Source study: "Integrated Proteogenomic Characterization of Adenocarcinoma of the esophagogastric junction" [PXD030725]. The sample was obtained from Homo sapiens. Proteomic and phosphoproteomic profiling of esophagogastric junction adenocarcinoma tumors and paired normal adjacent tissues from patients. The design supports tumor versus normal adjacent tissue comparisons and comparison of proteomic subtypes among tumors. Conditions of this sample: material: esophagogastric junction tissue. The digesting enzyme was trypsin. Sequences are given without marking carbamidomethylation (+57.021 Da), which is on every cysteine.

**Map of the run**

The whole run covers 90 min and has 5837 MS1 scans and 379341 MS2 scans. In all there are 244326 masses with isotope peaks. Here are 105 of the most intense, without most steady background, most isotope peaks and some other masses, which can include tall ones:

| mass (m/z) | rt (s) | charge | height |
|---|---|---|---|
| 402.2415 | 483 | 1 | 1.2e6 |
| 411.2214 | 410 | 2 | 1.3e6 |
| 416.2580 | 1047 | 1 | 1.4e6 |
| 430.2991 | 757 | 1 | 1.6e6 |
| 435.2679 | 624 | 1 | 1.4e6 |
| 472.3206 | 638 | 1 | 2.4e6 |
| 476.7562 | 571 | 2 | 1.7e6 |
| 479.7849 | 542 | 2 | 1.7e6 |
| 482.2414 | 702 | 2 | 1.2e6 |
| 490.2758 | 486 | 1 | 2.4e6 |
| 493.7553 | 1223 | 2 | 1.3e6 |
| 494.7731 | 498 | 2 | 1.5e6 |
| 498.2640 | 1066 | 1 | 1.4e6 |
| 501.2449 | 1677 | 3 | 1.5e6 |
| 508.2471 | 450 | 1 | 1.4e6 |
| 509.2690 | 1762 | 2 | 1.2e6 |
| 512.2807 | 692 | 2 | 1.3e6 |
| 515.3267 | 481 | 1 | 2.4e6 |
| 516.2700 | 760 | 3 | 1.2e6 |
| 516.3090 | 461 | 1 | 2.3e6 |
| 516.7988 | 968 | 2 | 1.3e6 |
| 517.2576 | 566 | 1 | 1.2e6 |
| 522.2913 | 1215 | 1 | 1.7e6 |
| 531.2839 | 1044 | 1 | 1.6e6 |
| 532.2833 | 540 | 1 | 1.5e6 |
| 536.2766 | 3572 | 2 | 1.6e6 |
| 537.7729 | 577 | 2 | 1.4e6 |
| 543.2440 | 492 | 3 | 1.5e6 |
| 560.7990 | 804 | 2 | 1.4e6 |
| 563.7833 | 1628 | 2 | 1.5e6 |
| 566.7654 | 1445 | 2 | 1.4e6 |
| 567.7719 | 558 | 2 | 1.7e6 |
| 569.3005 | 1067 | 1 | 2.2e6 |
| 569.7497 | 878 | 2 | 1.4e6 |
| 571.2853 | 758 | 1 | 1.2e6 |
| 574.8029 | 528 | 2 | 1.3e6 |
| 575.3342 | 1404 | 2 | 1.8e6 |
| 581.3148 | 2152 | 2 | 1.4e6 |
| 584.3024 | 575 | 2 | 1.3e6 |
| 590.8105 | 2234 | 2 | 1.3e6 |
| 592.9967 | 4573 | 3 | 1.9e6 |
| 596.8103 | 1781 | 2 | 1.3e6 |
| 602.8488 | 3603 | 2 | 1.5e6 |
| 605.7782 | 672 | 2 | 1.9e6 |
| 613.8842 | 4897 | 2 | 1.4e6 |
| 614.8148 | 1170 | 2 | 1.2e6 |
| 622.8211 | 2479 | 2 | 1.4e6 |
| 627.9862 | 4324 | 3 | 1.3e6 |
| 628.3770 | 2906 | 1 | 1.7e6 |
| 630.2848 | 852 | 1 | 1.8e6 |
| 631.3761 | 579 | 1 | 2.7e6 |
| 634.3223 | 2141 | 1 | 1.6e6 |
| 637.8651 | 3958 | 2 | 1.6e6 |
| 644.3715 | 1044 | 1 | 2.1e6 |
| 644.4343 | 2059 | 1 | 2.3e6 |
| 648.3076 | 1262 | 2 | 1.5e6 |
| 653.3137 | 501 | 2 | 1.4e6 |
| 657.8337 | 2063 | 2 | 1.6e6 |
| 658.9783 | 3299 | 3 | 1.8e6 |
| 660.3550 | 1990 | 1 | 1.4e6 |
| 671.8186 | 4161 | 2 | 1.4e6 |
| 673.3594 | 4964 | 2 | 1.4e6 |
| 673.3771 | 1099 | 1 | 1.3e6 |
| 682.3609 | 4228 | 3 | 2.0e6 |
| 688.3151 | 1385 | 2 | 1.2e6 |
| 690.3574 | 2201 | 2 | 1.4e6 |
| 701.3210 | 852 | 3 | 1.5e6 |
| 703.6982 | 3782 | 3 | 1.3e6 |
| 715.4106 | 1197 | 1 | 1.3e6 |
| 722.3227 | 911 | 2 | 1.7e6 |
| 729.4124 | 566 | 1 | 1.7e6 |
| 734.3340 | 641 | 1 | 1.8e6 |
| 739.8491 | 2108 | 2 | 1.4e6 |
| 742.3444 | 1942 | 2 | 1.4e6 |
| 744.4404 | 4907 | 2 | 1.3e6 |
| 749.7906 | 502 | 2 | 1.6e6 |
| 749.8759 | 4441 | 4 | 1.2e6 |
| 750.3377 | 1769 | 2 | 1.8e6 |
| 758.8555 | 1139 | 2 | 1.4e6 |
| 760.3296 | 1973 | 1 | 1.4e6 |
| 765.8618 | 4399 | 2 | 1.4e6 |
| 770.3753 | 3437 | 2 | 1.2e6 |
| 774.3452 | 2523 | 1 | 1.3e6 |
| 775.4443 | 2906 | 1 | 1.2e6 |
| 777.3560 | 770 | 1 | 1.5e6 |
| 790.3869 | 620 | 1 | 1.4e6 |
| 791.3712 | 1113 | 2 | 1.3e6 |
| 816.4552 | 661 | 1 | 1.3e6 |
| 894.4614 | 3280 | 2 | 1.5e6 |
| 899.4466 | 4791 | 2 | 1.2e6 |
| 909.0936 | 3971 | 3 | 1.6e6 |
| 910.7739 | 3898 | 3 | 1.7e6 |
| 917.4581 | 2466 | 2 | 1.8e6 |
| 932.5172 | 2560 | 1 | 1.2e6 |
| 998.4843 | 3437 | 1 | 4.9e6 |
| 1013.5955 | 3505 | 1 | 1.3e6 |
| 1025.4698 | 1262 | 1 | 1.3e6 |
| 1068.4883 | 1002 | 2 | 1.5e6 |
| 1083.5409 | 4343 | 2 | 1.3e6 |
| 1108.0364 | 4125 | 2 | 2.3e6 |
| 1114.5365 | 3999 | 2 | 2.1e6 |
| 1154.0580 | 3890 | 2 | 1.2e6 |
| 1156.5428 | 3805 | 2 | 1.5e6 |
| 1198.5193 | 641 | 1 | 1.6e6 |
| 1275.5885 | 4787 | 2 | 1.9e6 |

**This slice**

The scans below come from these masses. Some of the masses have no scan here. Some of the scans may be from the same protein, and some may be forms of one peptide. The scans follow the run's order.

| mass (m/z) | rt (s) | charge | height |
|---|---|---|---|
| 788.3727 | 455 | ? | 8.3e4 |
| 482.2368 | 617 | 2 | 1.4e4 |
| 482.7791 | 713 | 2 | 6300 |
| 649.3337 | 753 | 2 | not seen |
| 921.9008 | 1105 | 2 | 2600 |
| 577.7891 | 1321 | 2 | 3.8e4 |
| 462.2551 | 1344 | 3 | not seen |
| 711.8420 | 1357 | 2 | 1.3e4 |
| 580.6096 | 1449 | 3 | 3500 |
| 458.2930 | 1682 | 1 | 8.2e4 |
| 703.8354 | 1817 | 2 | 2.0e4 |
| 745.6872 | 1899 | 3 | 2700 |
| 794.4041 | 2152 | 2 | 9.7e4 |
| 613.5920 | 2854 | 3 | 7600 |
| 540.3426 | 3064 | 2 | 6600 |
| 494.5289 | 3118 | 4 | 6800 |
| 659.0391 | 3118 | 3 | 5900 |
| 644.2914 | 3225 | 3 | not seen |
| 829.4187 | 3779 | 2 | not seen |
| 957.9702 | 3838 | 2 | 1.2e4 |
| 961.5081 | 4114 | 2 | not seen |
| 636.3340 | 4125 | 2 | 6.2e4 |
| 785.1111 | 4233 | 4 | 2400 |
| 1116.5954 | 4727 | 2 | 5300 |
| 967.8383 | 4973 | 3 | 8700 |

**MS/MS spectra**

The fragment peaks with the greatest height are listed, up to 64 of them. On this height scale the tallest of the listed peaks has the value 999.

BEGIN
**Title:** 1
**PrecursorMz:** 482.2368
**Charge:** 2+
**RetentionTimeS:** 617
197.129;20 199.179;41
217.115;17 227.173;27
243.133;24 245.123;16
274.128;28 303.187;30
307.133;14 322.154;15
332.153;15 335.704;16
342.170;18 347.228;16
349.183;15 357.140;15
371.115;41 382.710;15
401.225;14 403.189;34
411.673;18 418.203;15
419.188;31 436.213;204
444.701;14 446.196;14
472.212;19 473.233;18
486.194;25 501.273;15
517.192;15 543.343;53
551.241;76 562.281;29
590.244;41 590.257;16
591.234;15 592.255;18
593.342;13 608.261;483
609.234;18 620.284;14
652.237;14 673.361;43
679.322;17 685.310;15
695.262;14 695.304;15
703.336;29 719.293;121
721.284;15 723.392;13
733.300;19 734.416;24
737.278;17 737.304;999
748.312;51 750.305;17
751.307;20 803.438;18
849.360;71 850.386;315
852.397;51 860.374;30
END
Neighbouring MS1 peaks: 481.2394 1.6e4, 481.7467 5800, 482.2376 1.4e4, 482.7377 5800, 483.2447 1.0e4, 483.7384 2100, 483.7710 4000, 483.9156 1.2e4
Fragment assignments: y3 = 349.183, y4 = 436.213, y5 = 551.241, y6 = 608.261, y7 = 737.304, y8 = 850.386, b2 = 227.173, y2-NH3 = 245.123, y3-NH3 = 332.153, y4-H2O = 418.203, y4-NH3 = 419.188, y6-H2O = 590.257, y6-NH3 = 591.234, y7-H2O = 719.293, a2 = 199.179, precursor-H2O++ = 473.233, int LE = 243.133
Proposed sequence: LLEGDSSSR, probability 99%

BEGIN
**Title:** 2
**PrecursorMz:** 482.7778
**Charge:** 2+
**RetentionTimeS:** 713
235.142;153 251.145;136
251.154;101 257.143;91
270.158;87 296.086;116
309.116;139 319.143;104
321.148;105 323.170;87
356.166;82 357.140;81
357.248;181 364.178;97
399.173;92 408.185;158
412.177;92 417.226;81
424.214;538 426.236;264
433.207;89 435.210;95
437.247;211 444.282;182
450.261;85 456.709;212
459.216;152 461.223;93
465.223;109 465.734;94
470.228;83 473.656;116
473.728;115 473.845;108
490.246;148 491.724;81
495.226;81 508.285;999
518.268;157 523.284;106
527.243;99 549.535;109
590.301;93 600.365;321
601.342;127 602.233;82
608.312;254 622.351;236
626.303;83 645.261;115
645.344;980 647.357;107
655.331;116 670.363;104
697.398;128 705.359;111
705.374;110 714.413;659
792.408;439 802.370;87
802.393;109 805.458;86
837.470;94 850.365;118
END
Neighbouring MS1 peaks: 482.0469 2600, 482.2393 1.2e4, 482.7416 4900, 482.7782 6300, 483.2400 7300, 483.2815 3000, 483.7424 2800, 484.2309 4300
Fragment assignments: y3 = 357.248, y4 = 444.282, y6 = 600.365, y7 = 714.413, y8++ = 426.236, b2 = 251.154, b6 = 608.312, b7 = 705.374, y7-NH3 = 697.398, b6-H2O = 590.301
Proposed sequence: IHNVGSPLK, probability 99%
Another precursor seems to contribute: GNFHAVYR (2+, m/z 482.24): y3 = 437.247, y4 = 508.285, b6 = 626.303, y5 = 645.344, y6 = 792.408

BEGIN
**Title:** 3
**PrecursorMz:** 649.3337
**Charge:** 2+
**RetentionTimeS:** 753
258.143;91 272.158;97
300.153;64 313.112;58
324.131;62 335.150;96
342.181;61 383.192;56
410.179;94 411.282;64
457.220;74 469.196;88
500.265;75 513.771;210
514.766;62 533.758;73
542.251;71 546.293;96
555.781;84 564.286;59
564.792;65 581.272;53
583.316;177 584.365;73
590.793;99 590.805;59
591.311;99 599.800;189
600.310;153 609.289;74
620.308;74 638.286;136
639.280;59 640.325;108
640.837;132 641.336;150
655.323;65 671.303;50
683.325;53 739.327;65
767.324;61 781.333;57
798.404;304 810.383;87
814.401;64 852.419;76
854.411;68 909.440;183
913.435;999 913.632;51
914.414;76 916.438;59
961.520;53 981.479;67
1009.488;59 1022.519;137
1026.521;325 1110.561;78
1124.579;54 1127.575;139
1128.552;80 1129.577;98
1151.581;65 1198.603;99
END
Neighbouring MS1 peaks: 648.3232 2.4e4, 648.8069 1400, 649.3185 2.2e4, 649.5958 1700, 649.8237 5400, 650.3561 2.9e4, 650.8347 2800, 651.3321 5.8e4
Fragment assignments: y5 = 583.316, y7 = 798.404, y8 = 913.435, y8++ = 457.220, y9 = 1026.521, y9++ = 513.771, y10 = 1127.575, y10++ = 564.286, y11 = 1198.603, y11++ = 599.800, b3 = 272.158, b5 = 500.265, b8 = 852.419, b9 = 909.440, b10 = 1022.519, b11 = 1151.581, y2-H2O = 258.143, y9-NH3 = 1009.488, y10-NH3 = 1110.561, y10-NH3++ = 555.781, y11-H2O++ = 590.805, precursor-H2O++ = 640.325, precursor-NH3++ = 640.837, int GIE = 300.153, int SQHG = 410.179, y10++ M+1 = 564.792, precursor-NH3++ M+1 = 641.336
Proposed sequence: VATIDSQHGIEK, probability 99%

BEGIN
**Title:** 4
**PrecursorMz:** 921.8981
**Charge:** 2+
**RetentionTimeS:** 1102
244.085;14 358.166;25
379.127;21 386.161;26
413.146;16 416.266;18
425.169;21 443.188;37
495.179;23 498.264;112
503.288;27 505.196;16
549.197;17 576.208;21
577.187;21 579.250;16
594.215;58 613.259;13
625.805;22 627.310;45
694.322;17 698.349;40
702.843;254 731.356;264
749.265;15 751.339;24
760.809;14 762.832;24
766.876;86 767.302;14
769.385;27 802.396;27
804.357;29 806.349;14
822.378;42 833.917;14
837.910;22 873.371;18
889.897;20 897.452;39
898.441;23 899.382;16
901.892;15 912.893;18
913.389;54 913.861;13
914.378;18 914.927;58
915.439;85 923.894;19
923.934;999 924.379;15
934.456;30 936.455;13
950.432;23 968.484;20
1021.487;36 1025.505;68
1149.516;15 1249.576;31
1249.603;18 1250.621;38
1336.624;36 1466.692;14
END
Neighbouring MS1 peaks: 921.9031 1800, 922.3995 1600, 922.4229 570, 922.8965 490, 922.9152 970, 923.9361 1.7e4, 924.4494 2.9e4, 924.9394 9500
Fragment assignments: y3 = 416.266, y4 = 503.288, y8 = 934.456, y9 = 1021.487, y11 = 1249.576, y12 = 1336.624, y14++ = 806.349, b4 = 379.127, b6 = 594.215, b5-CH4SO = 443.188, b6-H2O = 576.208, b6-NH3 = 577.187, precursor-CH4SO++ = 889.897, precursor-H2O++ = 912.893, precursor-NH3++ = 913.389
Proposed sequence: SGSM[+15.9949]QSPMSSQDTSQLR, probability 90%

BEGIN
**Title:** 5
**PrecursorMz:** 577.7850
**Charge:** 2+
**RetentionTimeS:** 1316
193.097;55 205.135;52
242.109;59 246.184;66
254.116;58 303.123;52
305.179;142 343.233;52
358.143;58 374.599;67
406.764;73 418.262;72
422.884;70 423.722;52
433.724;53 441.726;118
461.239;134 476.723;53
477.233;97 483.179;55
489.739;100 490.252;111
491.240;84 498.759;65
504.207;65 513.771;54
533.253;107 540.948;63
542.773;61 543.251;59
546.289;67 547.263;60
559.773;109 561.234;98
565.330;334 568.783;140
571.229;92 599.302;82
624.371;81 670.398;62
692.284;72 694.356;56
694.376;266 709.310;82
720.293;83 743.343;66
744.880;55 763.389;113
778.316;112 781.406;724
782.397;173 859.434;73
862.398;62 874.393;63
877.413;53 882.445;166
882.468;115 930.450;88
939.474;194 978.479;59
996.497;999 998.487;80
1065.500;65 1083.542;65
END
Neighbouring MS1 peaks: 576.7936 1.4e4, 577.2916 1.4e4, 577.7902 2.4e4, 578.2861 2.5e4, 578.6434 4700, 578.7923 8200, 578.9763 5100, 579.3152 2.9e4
Fragment assignments: y3 = 305.179, y4 = 418.262, y5 = 565.330, y6 = 694.376, y7 = 781.406, y8 = 882.468, y8++ = 441.726, y9 = 939.474, y10 = 996.497, y10++ = 498.759, y11 = 1083.542, y7-H2O = 763.389, y9-H2O++ = 461.239, y10-H2O = 978.479, y10-H2O++ = 489.739, y11-H2O = 1065.500, precursor-H2O++ = 568.783, int SEFI = 477.233
Proposed sequence: ASGGTSEFITGK, probability 99%

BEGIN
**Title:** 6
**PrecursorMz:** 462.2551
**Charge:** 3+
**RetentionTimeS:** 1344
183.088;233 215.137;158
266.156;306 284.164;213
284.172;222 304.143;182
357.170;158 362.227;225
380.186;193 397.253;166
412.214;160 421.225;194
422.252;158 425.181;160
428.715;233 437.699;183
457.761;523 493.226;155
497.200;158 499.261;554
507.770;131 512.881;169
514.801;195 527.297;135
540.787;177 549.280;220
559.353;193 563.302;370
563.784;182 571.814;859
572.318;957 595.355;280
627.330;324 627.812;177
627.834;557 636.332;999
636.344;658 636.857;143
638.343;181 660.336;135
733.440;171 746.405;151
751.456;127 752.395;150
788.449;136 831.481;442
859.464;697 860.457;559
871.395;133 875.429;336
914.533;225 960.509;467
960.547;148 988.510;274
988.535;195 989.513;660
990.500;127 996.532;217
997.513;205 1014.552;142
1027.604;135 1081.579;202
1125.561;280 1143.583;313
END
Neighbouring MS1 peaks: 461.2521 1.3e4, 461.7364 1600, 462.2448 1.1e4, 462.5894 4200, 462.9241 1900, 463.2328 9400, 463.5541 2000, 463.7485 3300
Fragment assignments: y2 = 284.172, y3 = 397.253, y5 = 595.355, y6 = 751.456, y7 = 914.533, y7++ = 457.761, y8 = 1027.604, y9++ = 571.814, y10++ = 636.344, b8 = 988.510, y6-H2O = 733.440, y9-NH3++ = 563.302, y10-H2O++ = 627.330, y10-NH3++ = 627.834, a2 = 215.137, a8 = 960.509, y9++ M+1 = 572.318
Proposed sequence: LEDIYRPTIHK, probability 99%

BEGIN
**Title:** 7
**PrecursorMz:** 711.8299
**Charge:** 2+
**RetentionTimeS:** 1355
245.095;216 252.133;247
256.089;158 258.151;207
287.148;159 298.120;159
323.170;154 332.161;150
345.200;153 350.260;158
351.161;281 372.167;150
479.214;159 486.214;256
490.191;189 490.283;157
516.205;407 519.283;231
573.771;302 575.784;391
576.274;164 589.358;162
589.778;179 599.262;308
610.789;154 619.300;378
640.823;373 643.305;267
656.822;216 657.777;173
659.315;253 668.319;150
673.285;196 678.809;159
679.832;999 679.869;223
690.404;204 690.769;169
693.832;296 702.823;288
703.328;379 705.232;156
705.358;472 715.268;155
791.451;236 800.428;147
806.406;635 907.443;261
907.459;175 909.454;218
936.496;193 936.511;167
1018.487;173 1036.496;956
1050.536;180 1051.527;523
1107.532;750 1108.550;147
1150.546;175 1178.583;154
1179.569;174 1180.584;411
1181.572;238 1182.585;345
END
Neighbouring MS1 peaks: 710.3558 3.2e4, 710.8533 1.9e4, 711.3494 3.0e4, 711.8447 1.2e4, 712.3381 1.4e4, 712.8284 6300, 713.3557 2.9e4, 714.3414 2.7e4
Fragment assignments: y6 = 705.358, y7 = 806.406, y8 = 907.459, y9 = 1036.496, y10 = 1107.532, b2 = 245.095, b5 = 516.205, y9-H2O = 1018.487, b3-CH4SO = 252.133, b3-H2O = 298.120, b4-CH4SO = 323.170, precursor-CH4SO++ = 679.832, precursor-H2O++ = 702.823, precursor-H2O++ M+1 = 703.328
Proposed sequence: M[+15.9949]PAAETTGEVCLK, probability 99%
Another precursor seems to contribute: AAVEDSGTTVETIK (2+, m/z 710.86): b5 = 486.214, y4 = 490.283, y5 = 589.358, y6 = 690.404, y7 = 791.451, y11 = 1179.569

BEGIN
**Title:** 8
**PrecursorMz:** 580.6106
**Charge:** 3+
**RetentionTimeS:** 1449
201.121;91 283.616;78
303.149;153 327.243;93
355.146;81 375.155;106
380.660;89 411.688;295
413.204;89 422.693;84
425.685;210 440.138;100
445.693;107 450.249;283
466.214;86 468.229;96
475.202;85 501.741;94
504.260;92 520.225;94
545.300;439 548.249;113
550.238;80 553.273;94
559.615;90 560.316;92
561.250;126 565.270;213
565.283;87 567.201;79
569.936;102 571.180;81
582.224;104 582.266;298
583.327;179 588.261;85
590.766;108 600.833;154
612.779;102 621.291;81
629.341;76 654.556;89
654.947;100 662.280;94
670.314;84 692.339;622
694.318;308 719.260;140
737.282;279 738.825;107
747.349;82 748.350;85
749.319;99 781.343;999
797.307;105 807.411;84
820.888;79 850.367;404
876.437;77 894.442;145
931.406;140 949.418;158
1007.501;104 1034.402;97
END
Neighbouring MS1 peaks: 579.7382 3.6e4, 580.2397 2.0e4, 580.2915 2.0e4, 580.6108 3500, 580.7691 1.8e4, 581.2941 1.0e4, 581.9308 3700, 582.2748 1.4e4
Fragment assignments: b2 = 201.121
Proposed sequence: LSTSKGDDLLAMMDEL via the M+1 peak, probability 30% or GGM[+15.9949]TRNRGAGGFGGGGGTR via the M+1 peak, probability 20%

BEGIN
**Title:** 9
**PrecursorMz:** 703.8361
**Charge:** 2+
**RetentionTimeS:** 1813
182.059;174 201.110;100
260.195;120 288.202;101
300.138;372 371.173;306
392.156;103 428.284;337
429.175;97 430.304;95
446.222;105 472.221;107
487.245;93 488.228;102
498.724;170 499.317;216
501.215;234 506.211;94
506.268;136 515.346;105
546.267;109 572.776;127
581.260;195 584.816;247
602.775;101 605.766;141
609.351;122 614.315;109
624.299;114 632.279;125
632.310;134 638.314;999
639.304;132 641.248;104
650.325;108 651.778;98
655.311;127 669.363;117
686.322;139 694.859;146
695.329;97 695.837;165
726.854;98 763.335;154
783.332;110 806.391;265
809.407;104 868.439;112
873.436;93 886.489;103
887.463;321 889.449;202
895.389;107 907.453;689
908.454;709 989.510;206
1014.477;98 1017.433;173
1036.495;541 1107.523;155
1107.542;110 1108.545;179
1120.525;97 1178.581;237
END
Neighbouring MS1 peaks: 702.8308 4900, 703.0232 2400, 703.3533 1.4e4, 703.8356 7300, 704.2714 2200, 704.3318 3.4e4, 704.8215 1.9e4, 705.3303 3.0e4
Compared with scan 7, this peptide measures about 15.99 Da lighter. Shared peaks include that scan's y8, y9 and y10.
Fragment assignments: y2 = 260.195, y8 = 907.453, y9 = 1036.495, y10 = 1107.542, y11 = 1178.581, y12++ = 638.314, b3 = 300.138, b4 = 371.173, y8-H2O = 889.449, precursor-NH3++ = 695.329, y8 M+1 = 908.454
Proposed sequence: MPAAETTGEVCLK, probability 99%

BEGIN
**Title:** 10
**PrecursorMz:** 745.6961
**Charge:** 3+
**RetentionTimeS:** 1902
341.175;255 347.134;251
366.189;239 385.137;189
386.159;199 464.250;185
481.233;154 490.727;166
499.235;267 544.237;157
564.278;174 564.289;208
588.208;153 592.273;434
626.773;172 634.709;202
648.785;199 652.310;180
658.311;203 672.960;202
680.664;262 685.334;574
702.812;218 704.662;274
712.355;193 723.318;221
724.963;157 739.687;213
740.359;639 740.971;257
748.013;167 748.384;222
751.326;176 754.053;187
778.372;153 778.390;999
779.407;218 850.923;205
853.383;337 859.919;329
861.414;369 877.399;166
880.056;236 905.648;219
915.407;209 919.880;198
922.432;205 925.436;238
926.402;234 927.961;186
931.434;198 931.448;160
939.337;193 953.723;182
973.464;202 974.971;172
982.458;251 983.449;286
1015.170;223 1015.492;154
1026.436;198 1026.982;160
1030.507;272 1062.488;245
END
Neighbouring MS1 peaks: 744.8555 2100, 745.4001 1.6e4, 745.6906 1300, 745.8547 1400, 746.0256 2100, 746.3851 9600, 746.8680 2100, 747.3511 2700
Fragment assignments: y6 = 564.289, y9 = 931.448, y10 = 1030.507, y13++ = 685.334, y15++ = 778.390, y16++ = 859.919, y17++ = 925.436, y18++ = 982.458, y16-H2O++ = 850.923, y18-H2O++ = 973.464, b5-H2O = 499.235, b16-NH3++ = 877.399, precursor-H2O+++ = 739.687, int TNM = 347.134, int PVETH = 564.278
Proposed sequence: LGTNMYSVNQPVETHVSGSSK, probability 90%

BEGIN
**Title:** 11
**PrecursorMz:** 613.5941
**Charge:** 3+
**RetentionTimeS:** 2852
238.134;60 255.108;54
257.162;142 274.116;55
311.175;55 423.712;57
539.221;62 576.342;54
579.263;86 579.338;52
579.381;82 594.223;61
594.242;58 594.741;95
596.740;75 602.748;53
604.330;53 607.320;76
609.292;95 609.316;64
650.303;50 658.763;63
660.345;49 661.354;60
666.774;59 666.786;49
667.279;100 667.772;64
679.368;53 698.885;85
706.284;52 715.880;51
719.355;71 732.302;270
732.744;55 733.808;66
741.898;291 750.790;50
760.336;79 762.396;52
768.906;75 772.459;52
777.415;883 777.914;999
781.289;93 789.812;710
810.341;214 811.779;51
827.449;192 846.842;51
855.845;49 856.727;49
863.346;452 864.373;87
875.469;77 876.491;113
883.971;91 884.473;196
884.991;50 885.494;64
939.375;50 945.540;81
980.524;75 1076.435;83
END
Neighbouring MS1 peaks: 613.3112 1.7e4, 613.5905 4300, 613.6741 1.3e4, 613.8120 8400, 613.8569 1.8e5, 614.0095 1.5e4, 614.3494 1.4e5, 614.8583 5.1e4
Fragment assignments: y4 = 579.263, y5 = 650.303, y6 = 810.341, y7 = 939.375, y8 = 1076.435, y9++ = 602.748, y10++ = 666.786, y11++ = 732.302, y12++ = 789.812, y13++ = 863.346, y9-NH3++ = 594.242, y12-NH3++ = 781.289
Proposed sequence: LFDMQQHECAMSWR, probability 99%

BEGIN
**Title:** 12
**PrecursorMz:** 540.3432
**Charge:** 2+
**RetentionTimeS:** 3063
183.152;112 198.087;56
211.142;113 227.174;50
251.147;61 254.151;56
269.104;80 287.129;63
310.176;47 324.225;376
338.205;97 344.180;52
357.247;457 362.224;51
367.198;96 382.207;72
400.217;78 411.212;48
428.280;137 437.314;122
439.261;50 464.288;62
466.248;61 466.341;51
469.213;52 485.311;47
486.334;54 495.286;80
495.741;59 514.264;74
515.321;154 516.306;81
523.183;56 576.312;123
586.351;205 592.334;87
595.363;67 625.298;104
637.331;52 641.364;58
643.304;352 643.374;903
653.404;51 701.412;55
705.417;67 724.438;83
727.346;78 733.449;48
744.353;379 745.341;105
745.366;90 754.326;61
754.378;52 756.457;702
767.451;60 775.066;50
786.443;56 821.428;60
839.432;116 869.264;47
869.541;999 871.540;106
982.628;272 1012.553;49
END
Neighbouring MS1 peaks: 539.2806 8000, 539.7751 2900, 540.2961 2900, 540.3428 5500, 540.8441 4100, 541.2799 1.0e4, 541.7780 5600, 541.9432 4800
Fragment assignments: y3 = 357.247, y4 = 428.280, y5 = 515.321, y6 = 586.351, y7 = 643.374, y8 = 756.457, y9 = 869.541, y10 = 982.628, b2 = 211.142, b3 = 324.225, b4 = 437.314, b8-H2O = 705.417, a2 = 183.152, int IL = 227.174
Proposed sequence: PILLGASAPLK, probability 99%

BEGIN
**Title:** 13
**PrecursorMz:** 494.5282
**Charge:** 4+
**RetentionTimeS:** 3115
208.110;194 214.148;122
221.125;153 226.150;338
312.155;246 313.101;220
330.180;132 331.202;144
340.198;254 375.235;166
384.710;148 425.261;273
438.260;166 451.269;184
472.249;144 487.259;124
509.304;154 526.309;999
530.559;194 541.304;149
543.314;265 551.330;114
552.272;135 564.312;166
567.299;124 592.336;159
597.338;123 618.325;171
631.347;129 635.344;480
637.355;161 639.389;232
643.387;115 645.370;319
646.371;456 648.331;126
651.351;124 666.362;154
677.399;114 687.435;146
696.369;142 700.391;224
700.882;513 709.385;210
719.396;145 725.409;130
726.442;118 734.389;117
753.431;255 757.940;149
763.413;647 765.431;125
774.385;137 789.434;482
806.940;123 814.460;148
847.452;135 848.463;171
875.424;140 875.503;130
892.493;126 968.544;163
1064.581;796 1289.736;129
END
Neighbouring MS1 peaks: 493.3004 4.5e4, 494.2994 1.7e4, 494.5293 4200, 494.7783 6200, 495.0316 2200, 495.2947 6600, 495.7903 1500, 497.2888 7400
Fragment assignments: y3 = 425.261, y4 = 526.309, y5 = 639.389, y6 = 753.431, y9 = 1064.581, y11 = 1289.736, y11++ = 645.370, y12++ = 709.385, y14++ = 814.460, y14+++ = 543.314, y15+++ = 592.336, b13++ = 725.409, y12-H2O++ = 700.391, y12-NH3++ = 700.882, b3-H2O = 330.180, b7-H2O = 765.431, b16-NH3++ = 892.493, int PDV = 312.155, int QPKP = 451.269
Proposed sequence: VTFPLQPKPDVNLTIHR, probability 99%

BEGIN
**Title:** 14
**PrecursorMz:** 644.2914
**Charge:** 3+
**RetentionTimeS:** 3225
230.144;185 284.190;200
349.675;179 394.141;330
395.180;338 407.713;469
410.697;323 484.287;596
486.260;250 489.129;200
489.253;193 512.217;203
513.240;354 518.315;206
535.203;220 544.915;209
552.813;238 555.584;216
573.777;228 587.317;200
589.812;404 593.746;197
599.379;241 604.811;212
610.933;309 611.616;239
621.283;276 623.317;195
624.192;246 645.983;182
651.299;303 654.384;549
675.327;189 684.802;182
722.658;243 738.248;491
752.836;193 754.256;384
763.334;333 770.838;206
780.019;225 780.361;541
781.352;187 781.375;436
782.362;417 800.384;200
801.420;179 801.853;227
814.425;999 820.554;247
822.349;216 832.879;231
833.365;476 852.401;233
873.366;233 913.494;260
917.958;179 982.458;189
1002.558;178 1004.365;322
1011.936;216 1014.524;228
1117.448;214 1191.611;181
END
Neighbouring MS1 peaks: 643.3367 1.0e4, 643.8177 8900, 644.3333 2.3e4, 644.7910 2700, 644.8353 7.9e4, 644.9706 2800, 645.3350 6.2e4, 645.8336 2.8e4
Fragment assignments: y4 = 484.287, y6 = 654.384, y7 = 814.425, y7++ = 407.713, y9 = 1014.524, b6 = 754.256, b8 = 1004.365, b9 = 1117.448, y14-H2O++ = 832.879, y14-NH3++ = 833.365
Proposed sequence: TFQM[+15.9949]DDYSLCGLISHK, probability 90%

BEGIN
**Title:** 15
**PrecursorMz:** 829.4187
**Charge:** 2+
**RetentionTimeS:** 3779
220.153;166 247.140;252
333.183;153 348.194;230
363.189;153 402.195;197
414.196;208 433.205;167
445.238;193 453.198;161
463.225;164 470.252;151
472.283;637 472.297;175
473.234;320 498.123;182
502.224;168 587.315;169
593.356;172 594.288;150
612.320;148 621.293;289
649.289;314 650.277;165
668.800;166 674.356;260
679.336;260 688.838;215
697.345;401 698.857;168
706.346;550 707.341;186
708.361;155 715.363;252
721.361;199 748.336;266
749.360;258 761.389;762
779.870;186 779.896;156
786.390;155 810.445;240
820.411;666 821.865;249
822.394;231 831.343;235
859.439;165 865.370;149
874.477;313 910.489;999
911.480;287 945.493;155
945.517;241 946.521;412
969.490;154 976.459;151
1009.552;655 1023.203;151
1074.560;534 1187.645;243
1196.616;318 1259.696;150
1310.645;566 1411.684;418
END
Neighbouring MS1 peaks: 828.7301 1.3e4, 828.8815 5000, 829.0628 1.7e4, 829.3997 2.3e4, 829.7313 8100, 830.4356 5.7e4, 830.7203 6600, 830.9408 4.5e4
Fragment assignments: y5 = 593.356, y8 = 910.489, y9 = 1009.552, y12 = 1310.645, y13 = 1411.684, y13++ = 706.346, y14++ = 779.896, b2 = 247.140, b3 = 348.194, b4 = 463.225, b6 = 649.289, b7 = 748.336, y13-H2O++ = 697.345, b5-H2O = 502.224, precursor-H2O++ = 820.411
Proposed sequence: VFTDGEVTDTFSVIK, probability 99%

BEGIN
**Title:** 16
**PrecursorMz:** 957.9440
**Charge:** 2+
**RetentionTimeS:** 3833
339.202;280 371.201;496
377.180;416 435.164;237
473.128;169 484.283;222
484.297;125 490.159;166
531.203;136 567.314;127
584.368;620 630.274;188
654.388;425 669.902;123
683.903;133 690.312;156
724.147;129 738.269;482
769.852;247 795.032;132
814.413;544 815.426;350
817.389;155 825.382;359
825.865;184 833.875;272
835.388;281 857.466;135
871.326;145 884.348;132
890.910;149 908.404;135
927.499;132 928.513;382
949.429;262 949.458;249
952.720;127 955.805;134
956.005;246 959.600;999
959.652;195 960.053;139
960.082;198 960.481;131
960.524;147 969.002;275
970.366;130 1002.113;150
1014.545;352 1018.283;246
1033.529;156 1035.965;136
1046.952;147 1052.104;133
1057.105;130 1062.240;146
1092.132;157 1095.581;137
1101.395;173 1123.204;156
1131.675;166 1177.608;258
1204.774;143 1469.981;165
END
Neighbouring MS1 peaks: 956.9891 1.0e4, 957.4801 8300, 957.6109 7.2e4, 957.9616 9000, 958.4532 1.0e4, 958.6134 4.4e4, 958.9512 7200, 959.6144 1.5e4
Relative to scan 14, this peptide measures about 15.98 Da lighter. Shared peaks include that scan's y4, y6 and y7. Moved by the same mass: that scan's b6 to 738.269.
Fragment assignments: y3 = 371.201, y4 = 484.283, y6 = 654.388, y7 = 814.413, y8 = 927.499, y13++ = 769.852, y14++ = 833.875, b3 = 377.180, b6 = 738.269, precursor-NH3++ = 949.429, int QMDD = 490.159
Proposed sequence: TFQMDDYSLCGLISHK, probability 99%

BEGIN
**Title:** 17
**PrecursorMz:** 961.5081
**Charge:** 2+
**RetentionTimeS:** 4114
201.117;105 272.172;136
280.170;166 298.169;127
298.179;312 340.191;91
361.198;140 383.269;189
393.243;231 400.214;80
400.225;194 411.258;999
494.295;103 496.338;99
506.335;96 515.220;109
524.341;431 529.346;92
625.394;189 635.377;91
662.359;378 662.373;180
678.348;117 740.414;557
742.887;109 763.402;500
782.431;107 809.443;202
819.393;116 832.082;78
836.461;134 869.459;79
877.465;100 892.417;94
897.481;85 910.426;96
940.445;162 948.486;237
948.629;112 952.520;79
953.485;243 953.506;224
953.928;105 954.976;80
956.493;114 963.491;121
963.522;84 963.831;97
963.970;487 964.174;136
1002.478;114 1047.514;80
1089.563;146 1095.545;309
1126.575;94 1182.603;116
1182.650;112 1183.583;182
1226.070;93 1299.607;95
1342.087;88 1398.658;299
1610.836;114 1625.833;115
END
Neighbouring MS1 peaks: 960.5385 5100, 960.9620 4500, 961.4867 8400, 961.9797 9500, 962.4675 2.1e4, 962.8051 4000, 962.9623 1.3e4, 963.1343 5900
Fragment assignments: y2 = 272.172, y3 = 400.225, y5 = 662.359, y6 = 763.402, y8 = 948.486, y9 = 1095.545, y10 = 1182.603, y12 = 1398.658, y15++ = 869.459, b3 = 298.179, b4 = 411.258, b5 = 524.341, b6 = 625.394, b7 = 740.414, b3-H2O = 280.170, b4-H2O = 393.243, b5-H2O = 506.335, b8-H2O = 809.443, b9-H2O = 956.493
Proposed sequence: PSLLITDSFNATYVQPR, probability 99%

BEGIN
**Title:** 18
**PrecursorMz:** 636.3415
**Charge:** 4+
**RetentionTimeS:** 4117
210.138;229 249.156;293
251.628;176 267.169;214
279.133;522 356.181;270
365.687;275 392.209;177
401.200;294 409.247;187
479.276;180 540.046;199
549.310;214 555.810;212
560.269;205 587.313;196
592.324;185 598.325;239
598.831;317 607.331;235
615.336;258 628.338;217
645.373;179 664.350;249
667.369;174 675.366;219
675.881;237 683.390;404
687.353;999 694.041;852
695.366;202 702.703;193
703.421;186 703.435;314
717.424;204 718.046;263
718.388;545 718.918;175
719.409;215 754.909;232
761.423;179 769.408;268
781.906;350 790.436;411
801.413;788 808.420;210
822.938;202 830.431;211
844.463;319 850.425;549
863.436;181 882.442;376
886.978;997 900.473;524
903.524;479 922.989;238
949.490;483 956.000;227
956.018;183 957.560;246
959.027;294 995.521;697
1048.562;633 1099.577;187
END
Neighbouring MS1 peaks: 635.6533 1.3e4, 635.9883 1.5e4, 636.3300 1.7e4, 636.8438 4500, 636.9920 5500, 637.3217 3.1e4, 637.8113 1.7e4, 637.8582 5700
Fragment assignments: y2 = 279.133, y21+++ = 769.408, b4++ = 251.628, b5 = 615.336, b6++ = 365.687, b7 = 801.413, b7++ = 401.200, b8 = 900.473, b11++ = 607.331, b12++ = 675.881, b14++ = 781.906, b15++ = 830.431, b16++ = 886.978, b19+++ = 694.041, b3-H2O = 356.181, b8-H2O = 882.442, b11-H2O++ = 598.325, b11-NH3++ = 598.831
Proposed sequence: HVHQIDAVLLSHPDPLHLGALPY, probability 99%

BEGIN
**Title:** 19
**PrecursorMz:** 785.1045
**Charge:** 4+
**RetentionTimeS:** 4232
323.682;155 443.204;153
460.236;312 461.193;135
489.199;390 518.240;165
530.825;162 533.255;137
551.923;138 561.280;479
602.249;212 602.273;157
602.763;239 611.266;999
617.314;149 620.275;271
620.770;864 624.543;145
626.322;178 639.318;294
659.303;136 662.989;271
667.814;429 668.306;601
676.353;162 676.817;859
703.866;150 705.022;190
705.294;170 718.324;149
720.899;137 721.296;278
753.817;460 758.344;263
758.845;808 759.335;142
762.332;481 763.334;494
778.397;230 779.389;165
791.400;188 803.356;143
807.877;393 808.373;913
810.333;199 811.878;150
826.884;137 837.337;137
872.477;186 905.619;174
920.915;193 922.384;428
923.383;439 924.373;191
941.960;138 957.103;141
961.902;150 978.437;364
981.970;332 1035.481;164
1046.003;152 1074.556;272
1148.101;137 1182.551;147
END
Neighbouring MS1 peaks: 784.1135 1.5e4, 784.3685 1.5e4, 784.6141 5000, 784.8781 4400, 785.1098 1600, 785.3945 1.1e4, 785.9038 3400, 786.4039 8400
Fragment assignments: y4 = 460.236, y5 = 561.280, y8 = 922.384, y9 = 1035.481, y9++ = 518.240, y10 = 1182.551, y13++ = 762.332, y14++ = 811.878, b6 = 718.324, b11++ = 620.275, b12++ = 676.817, b13++ = 758.344, b14++ = 807.877, b16++ = 920.915, b17++ = 978.437, y4-NH3 = 443.204, y12-NH3++ = 705.294, y13-NH3++ = 753.817, y14-NH3++ = 803.356, b11-H2O++ = 611.266, b12-H2O++ = 667.814, b12-NH3++ = 668.306, int PEDF = 489.199, y8 M+1 = 923.383
Proposed sequence: RPDHPDFDASTLYVPEDFLNSCTPGMR, probability 90%

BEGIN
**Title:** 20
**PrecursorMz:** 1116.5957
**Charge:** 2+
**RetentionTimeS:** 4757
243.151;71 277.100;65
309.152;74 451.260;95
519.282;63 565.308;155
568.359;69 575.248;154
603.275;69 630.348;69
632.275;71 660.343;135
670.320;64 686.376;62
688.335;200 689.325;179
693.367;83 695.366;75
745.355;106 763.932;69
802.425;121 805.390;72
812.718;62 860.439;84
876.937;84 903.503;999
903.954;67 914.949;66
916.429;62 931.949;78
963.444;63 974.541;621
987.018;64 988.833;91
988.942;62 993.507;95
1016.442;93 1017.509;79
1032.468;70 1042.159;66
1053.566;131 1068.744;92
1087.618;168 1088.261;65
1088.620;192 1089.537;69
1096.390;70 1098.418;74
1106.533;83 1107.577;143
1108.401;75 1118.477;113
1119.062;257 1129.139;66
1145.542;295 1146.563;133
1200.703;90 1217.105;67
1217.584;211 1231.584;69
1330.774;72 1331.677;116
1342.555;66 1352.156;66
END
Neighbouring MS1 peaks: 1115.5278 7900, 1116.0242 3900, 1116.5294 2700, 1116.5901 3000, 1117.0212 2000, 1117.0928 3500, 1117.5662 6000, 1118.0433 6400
Fragment assignments: y3 = 451.260, y4 = 565.308, y5 = 693.367, y7 = 903.503, y8 = 974.541, y9 = 1087.618, y10 = 1200.703, b5 = 575.248, b6 = 688.335, b7 = 745.355, b10 = 1032.468, b11 = 1145.542, b6-H2O = 670.320, precursor-H2O++ = 1107.577, y9 M+1 = 1088.620
Proposed sequence: LM[+15.9949]QADLGGTEILAPLQNIYR, probability 99%

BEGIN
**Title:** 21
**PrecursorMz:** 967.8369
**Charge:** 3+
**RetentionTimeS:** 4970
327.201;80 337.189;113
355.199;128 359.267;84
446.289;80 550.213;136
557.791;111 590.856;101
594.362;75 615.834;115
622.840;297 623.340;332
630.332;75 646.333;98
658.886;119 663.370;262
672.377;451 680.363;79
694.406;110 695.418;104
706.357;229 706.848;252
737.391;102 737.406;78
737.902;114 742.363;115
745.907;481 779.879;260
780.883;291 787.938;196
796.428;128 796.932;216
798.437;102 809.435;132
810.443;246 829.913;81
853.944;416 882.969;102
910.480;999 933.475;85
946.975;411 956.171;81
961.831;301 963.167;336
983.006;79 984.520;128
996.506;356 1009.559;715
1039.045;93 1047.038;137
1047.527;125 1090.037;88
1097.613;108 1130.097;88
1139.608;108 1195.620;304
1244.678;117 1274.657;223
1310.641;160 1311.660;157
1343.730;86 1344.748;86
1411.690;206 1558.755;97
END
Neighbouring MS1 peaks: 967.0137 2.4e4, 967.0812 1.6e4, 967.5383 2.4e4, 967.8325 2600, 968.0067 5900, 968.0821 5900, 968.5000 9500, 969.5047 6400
Compared with scan 15, this peptide measures about 1243.67 Da heavier. The peaks in common include that scan's y8, y9, y12, y13, y13++ and y14++.
Fragment assignments: y3 = 359.267, y4 = 446.289, y6 = 694.406, y7 = 809.435, y8 = 910.480, y9 = 1009.559, y11 = 1195.620, y12 = 1310.641, y13 = 1411.690, y13++ = 706.357, y14 = 1558.755, y14++ = 779.879, b4 = 355.199, b7 = 646.333, b10 = 984.520, b11 = 1097.613, b12 = 1244.678, b12++ = 622.840, b13 = 1343.730, b13++ = 672.377, b14++ = 745.907, b15++ = 796.428, b16++ = 853.944, b18++ = 946.975, b19++ = 996.506, b20++ = 1047.038, b4-H2O = 337.189, b13-H2O++ = 663.370, b14-NH3++ = 737.391, b15-NH3++ = 787.938, a4 = 327.201, precursor-H2O+++ = 961.831, int PGHPLQ = 630.332, b12++ M+1 = 623.340, b15++ M+1 = 796.932
Proposed sequence: GPSIPGHPLQLFVFTDGEVTDTFSVIK, probability 99%

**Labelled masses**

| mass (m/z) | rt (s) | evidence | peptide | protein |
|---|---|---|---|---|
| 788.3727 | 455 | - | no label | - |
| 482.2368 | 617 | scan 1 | LLEGDSSSR | VWA5A |
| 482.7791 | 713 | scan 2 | IHNVGSPLK | MSH6 |
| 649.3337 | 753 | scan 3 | VATIDSQHGIEK | VWA5A |
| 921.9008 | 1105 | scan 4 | SGSM[+15.9949]QSPMSSQDTSQLR | VWA5A |
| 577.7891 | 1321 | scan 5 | ASGGTSEFITGK | VWA5A |
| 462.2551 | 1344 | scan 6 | LEDIYRPTIHK | WDR91 |
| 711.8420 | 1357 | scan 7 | M[+15.9949]PAAETTGEVCLK | VWA5A |
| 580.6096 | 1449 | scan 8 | LSTSKGDDLLAMMDEL via the M+1 peak (only a guess) | OSCP1, if the peptide is right |
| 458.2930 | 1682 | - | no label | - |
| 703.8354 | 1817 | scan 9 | MPAAETTGEVCLK | VWA5A |
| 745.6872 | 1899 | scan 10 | LGTNMYSVNQPVETHVSGSSK | OSCP1 |
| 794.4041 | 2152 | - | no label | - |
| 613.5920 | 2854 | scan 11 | LFDMQQHECAMSWR | WDR91 |
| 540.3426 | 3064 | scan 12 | PILLGASAPLK | VWA5A |
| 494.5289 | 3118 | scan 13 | VTFPLQPKPDVNLTIHR | VWA5A |
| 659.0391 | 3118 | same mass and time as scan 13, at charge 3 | VTFPLQPKPDVNLTIHR | VWA5A |
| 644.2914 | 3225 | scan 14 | TFQM[+15.9949]DDYSLCGLISHK | VWA5A |
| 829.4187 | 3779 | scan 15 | VFTDGEVTDTFSVIK | VWA5A |
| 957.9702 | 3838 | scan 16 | TFQMDDYSLCGLISHK | VWA5A |
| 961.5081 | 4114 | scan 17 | PSLLITDSFNATYVQPR | CPSF2 |
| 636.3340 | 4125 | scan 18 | HVHQIDAVLLSHPDPLHLGALPY | CPSF2 |
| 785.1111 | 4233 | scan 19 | RPDHPDFDASTLYVPEDFLNSCTPGMR | MSH6 |
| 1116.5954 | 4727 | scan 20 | LM[+15.9949]QADLGGTEILAPLQNIYR | VWA5A |
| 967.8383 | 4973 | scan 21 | GPSIPGHPLQLFVFTDGEVTDTFSVIK | VWA5A |

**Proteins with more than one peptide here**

- Scans 1, 3, 4, 5, 7, 9, 12, 13, 14, 15, 16, 20 and 21: 11 peptides of von Willebrand factor A domain-containing protein 5A (VWA5A, O00534). These scans cover residues 99-107, 183-194, 289-305, 359-405, 436-447, 507-519, 531-547, 611-621 and 654-669 of its 786 residues.
- Scans 2 and 19: 2 peptides of DNA mismatch repair protein Msh6 (MSH6, P52701). These scans cover residues 385-411 and 825-833 of its 1360 residues.
- Scans 6 and 11: 2 peptides of WD repeat-containing protein 91 (WDR91, A4D1P6). These scans cover residues 76-86 and 588-601 of its 747 residues.
- Scans 17 and 18: 2 peptides of Cleavage and polyadenylation specificity factor subunit 2 (CPSF2, Q9P2I0). These scans cover residues 51-73 and 195-211 of its 782 residues.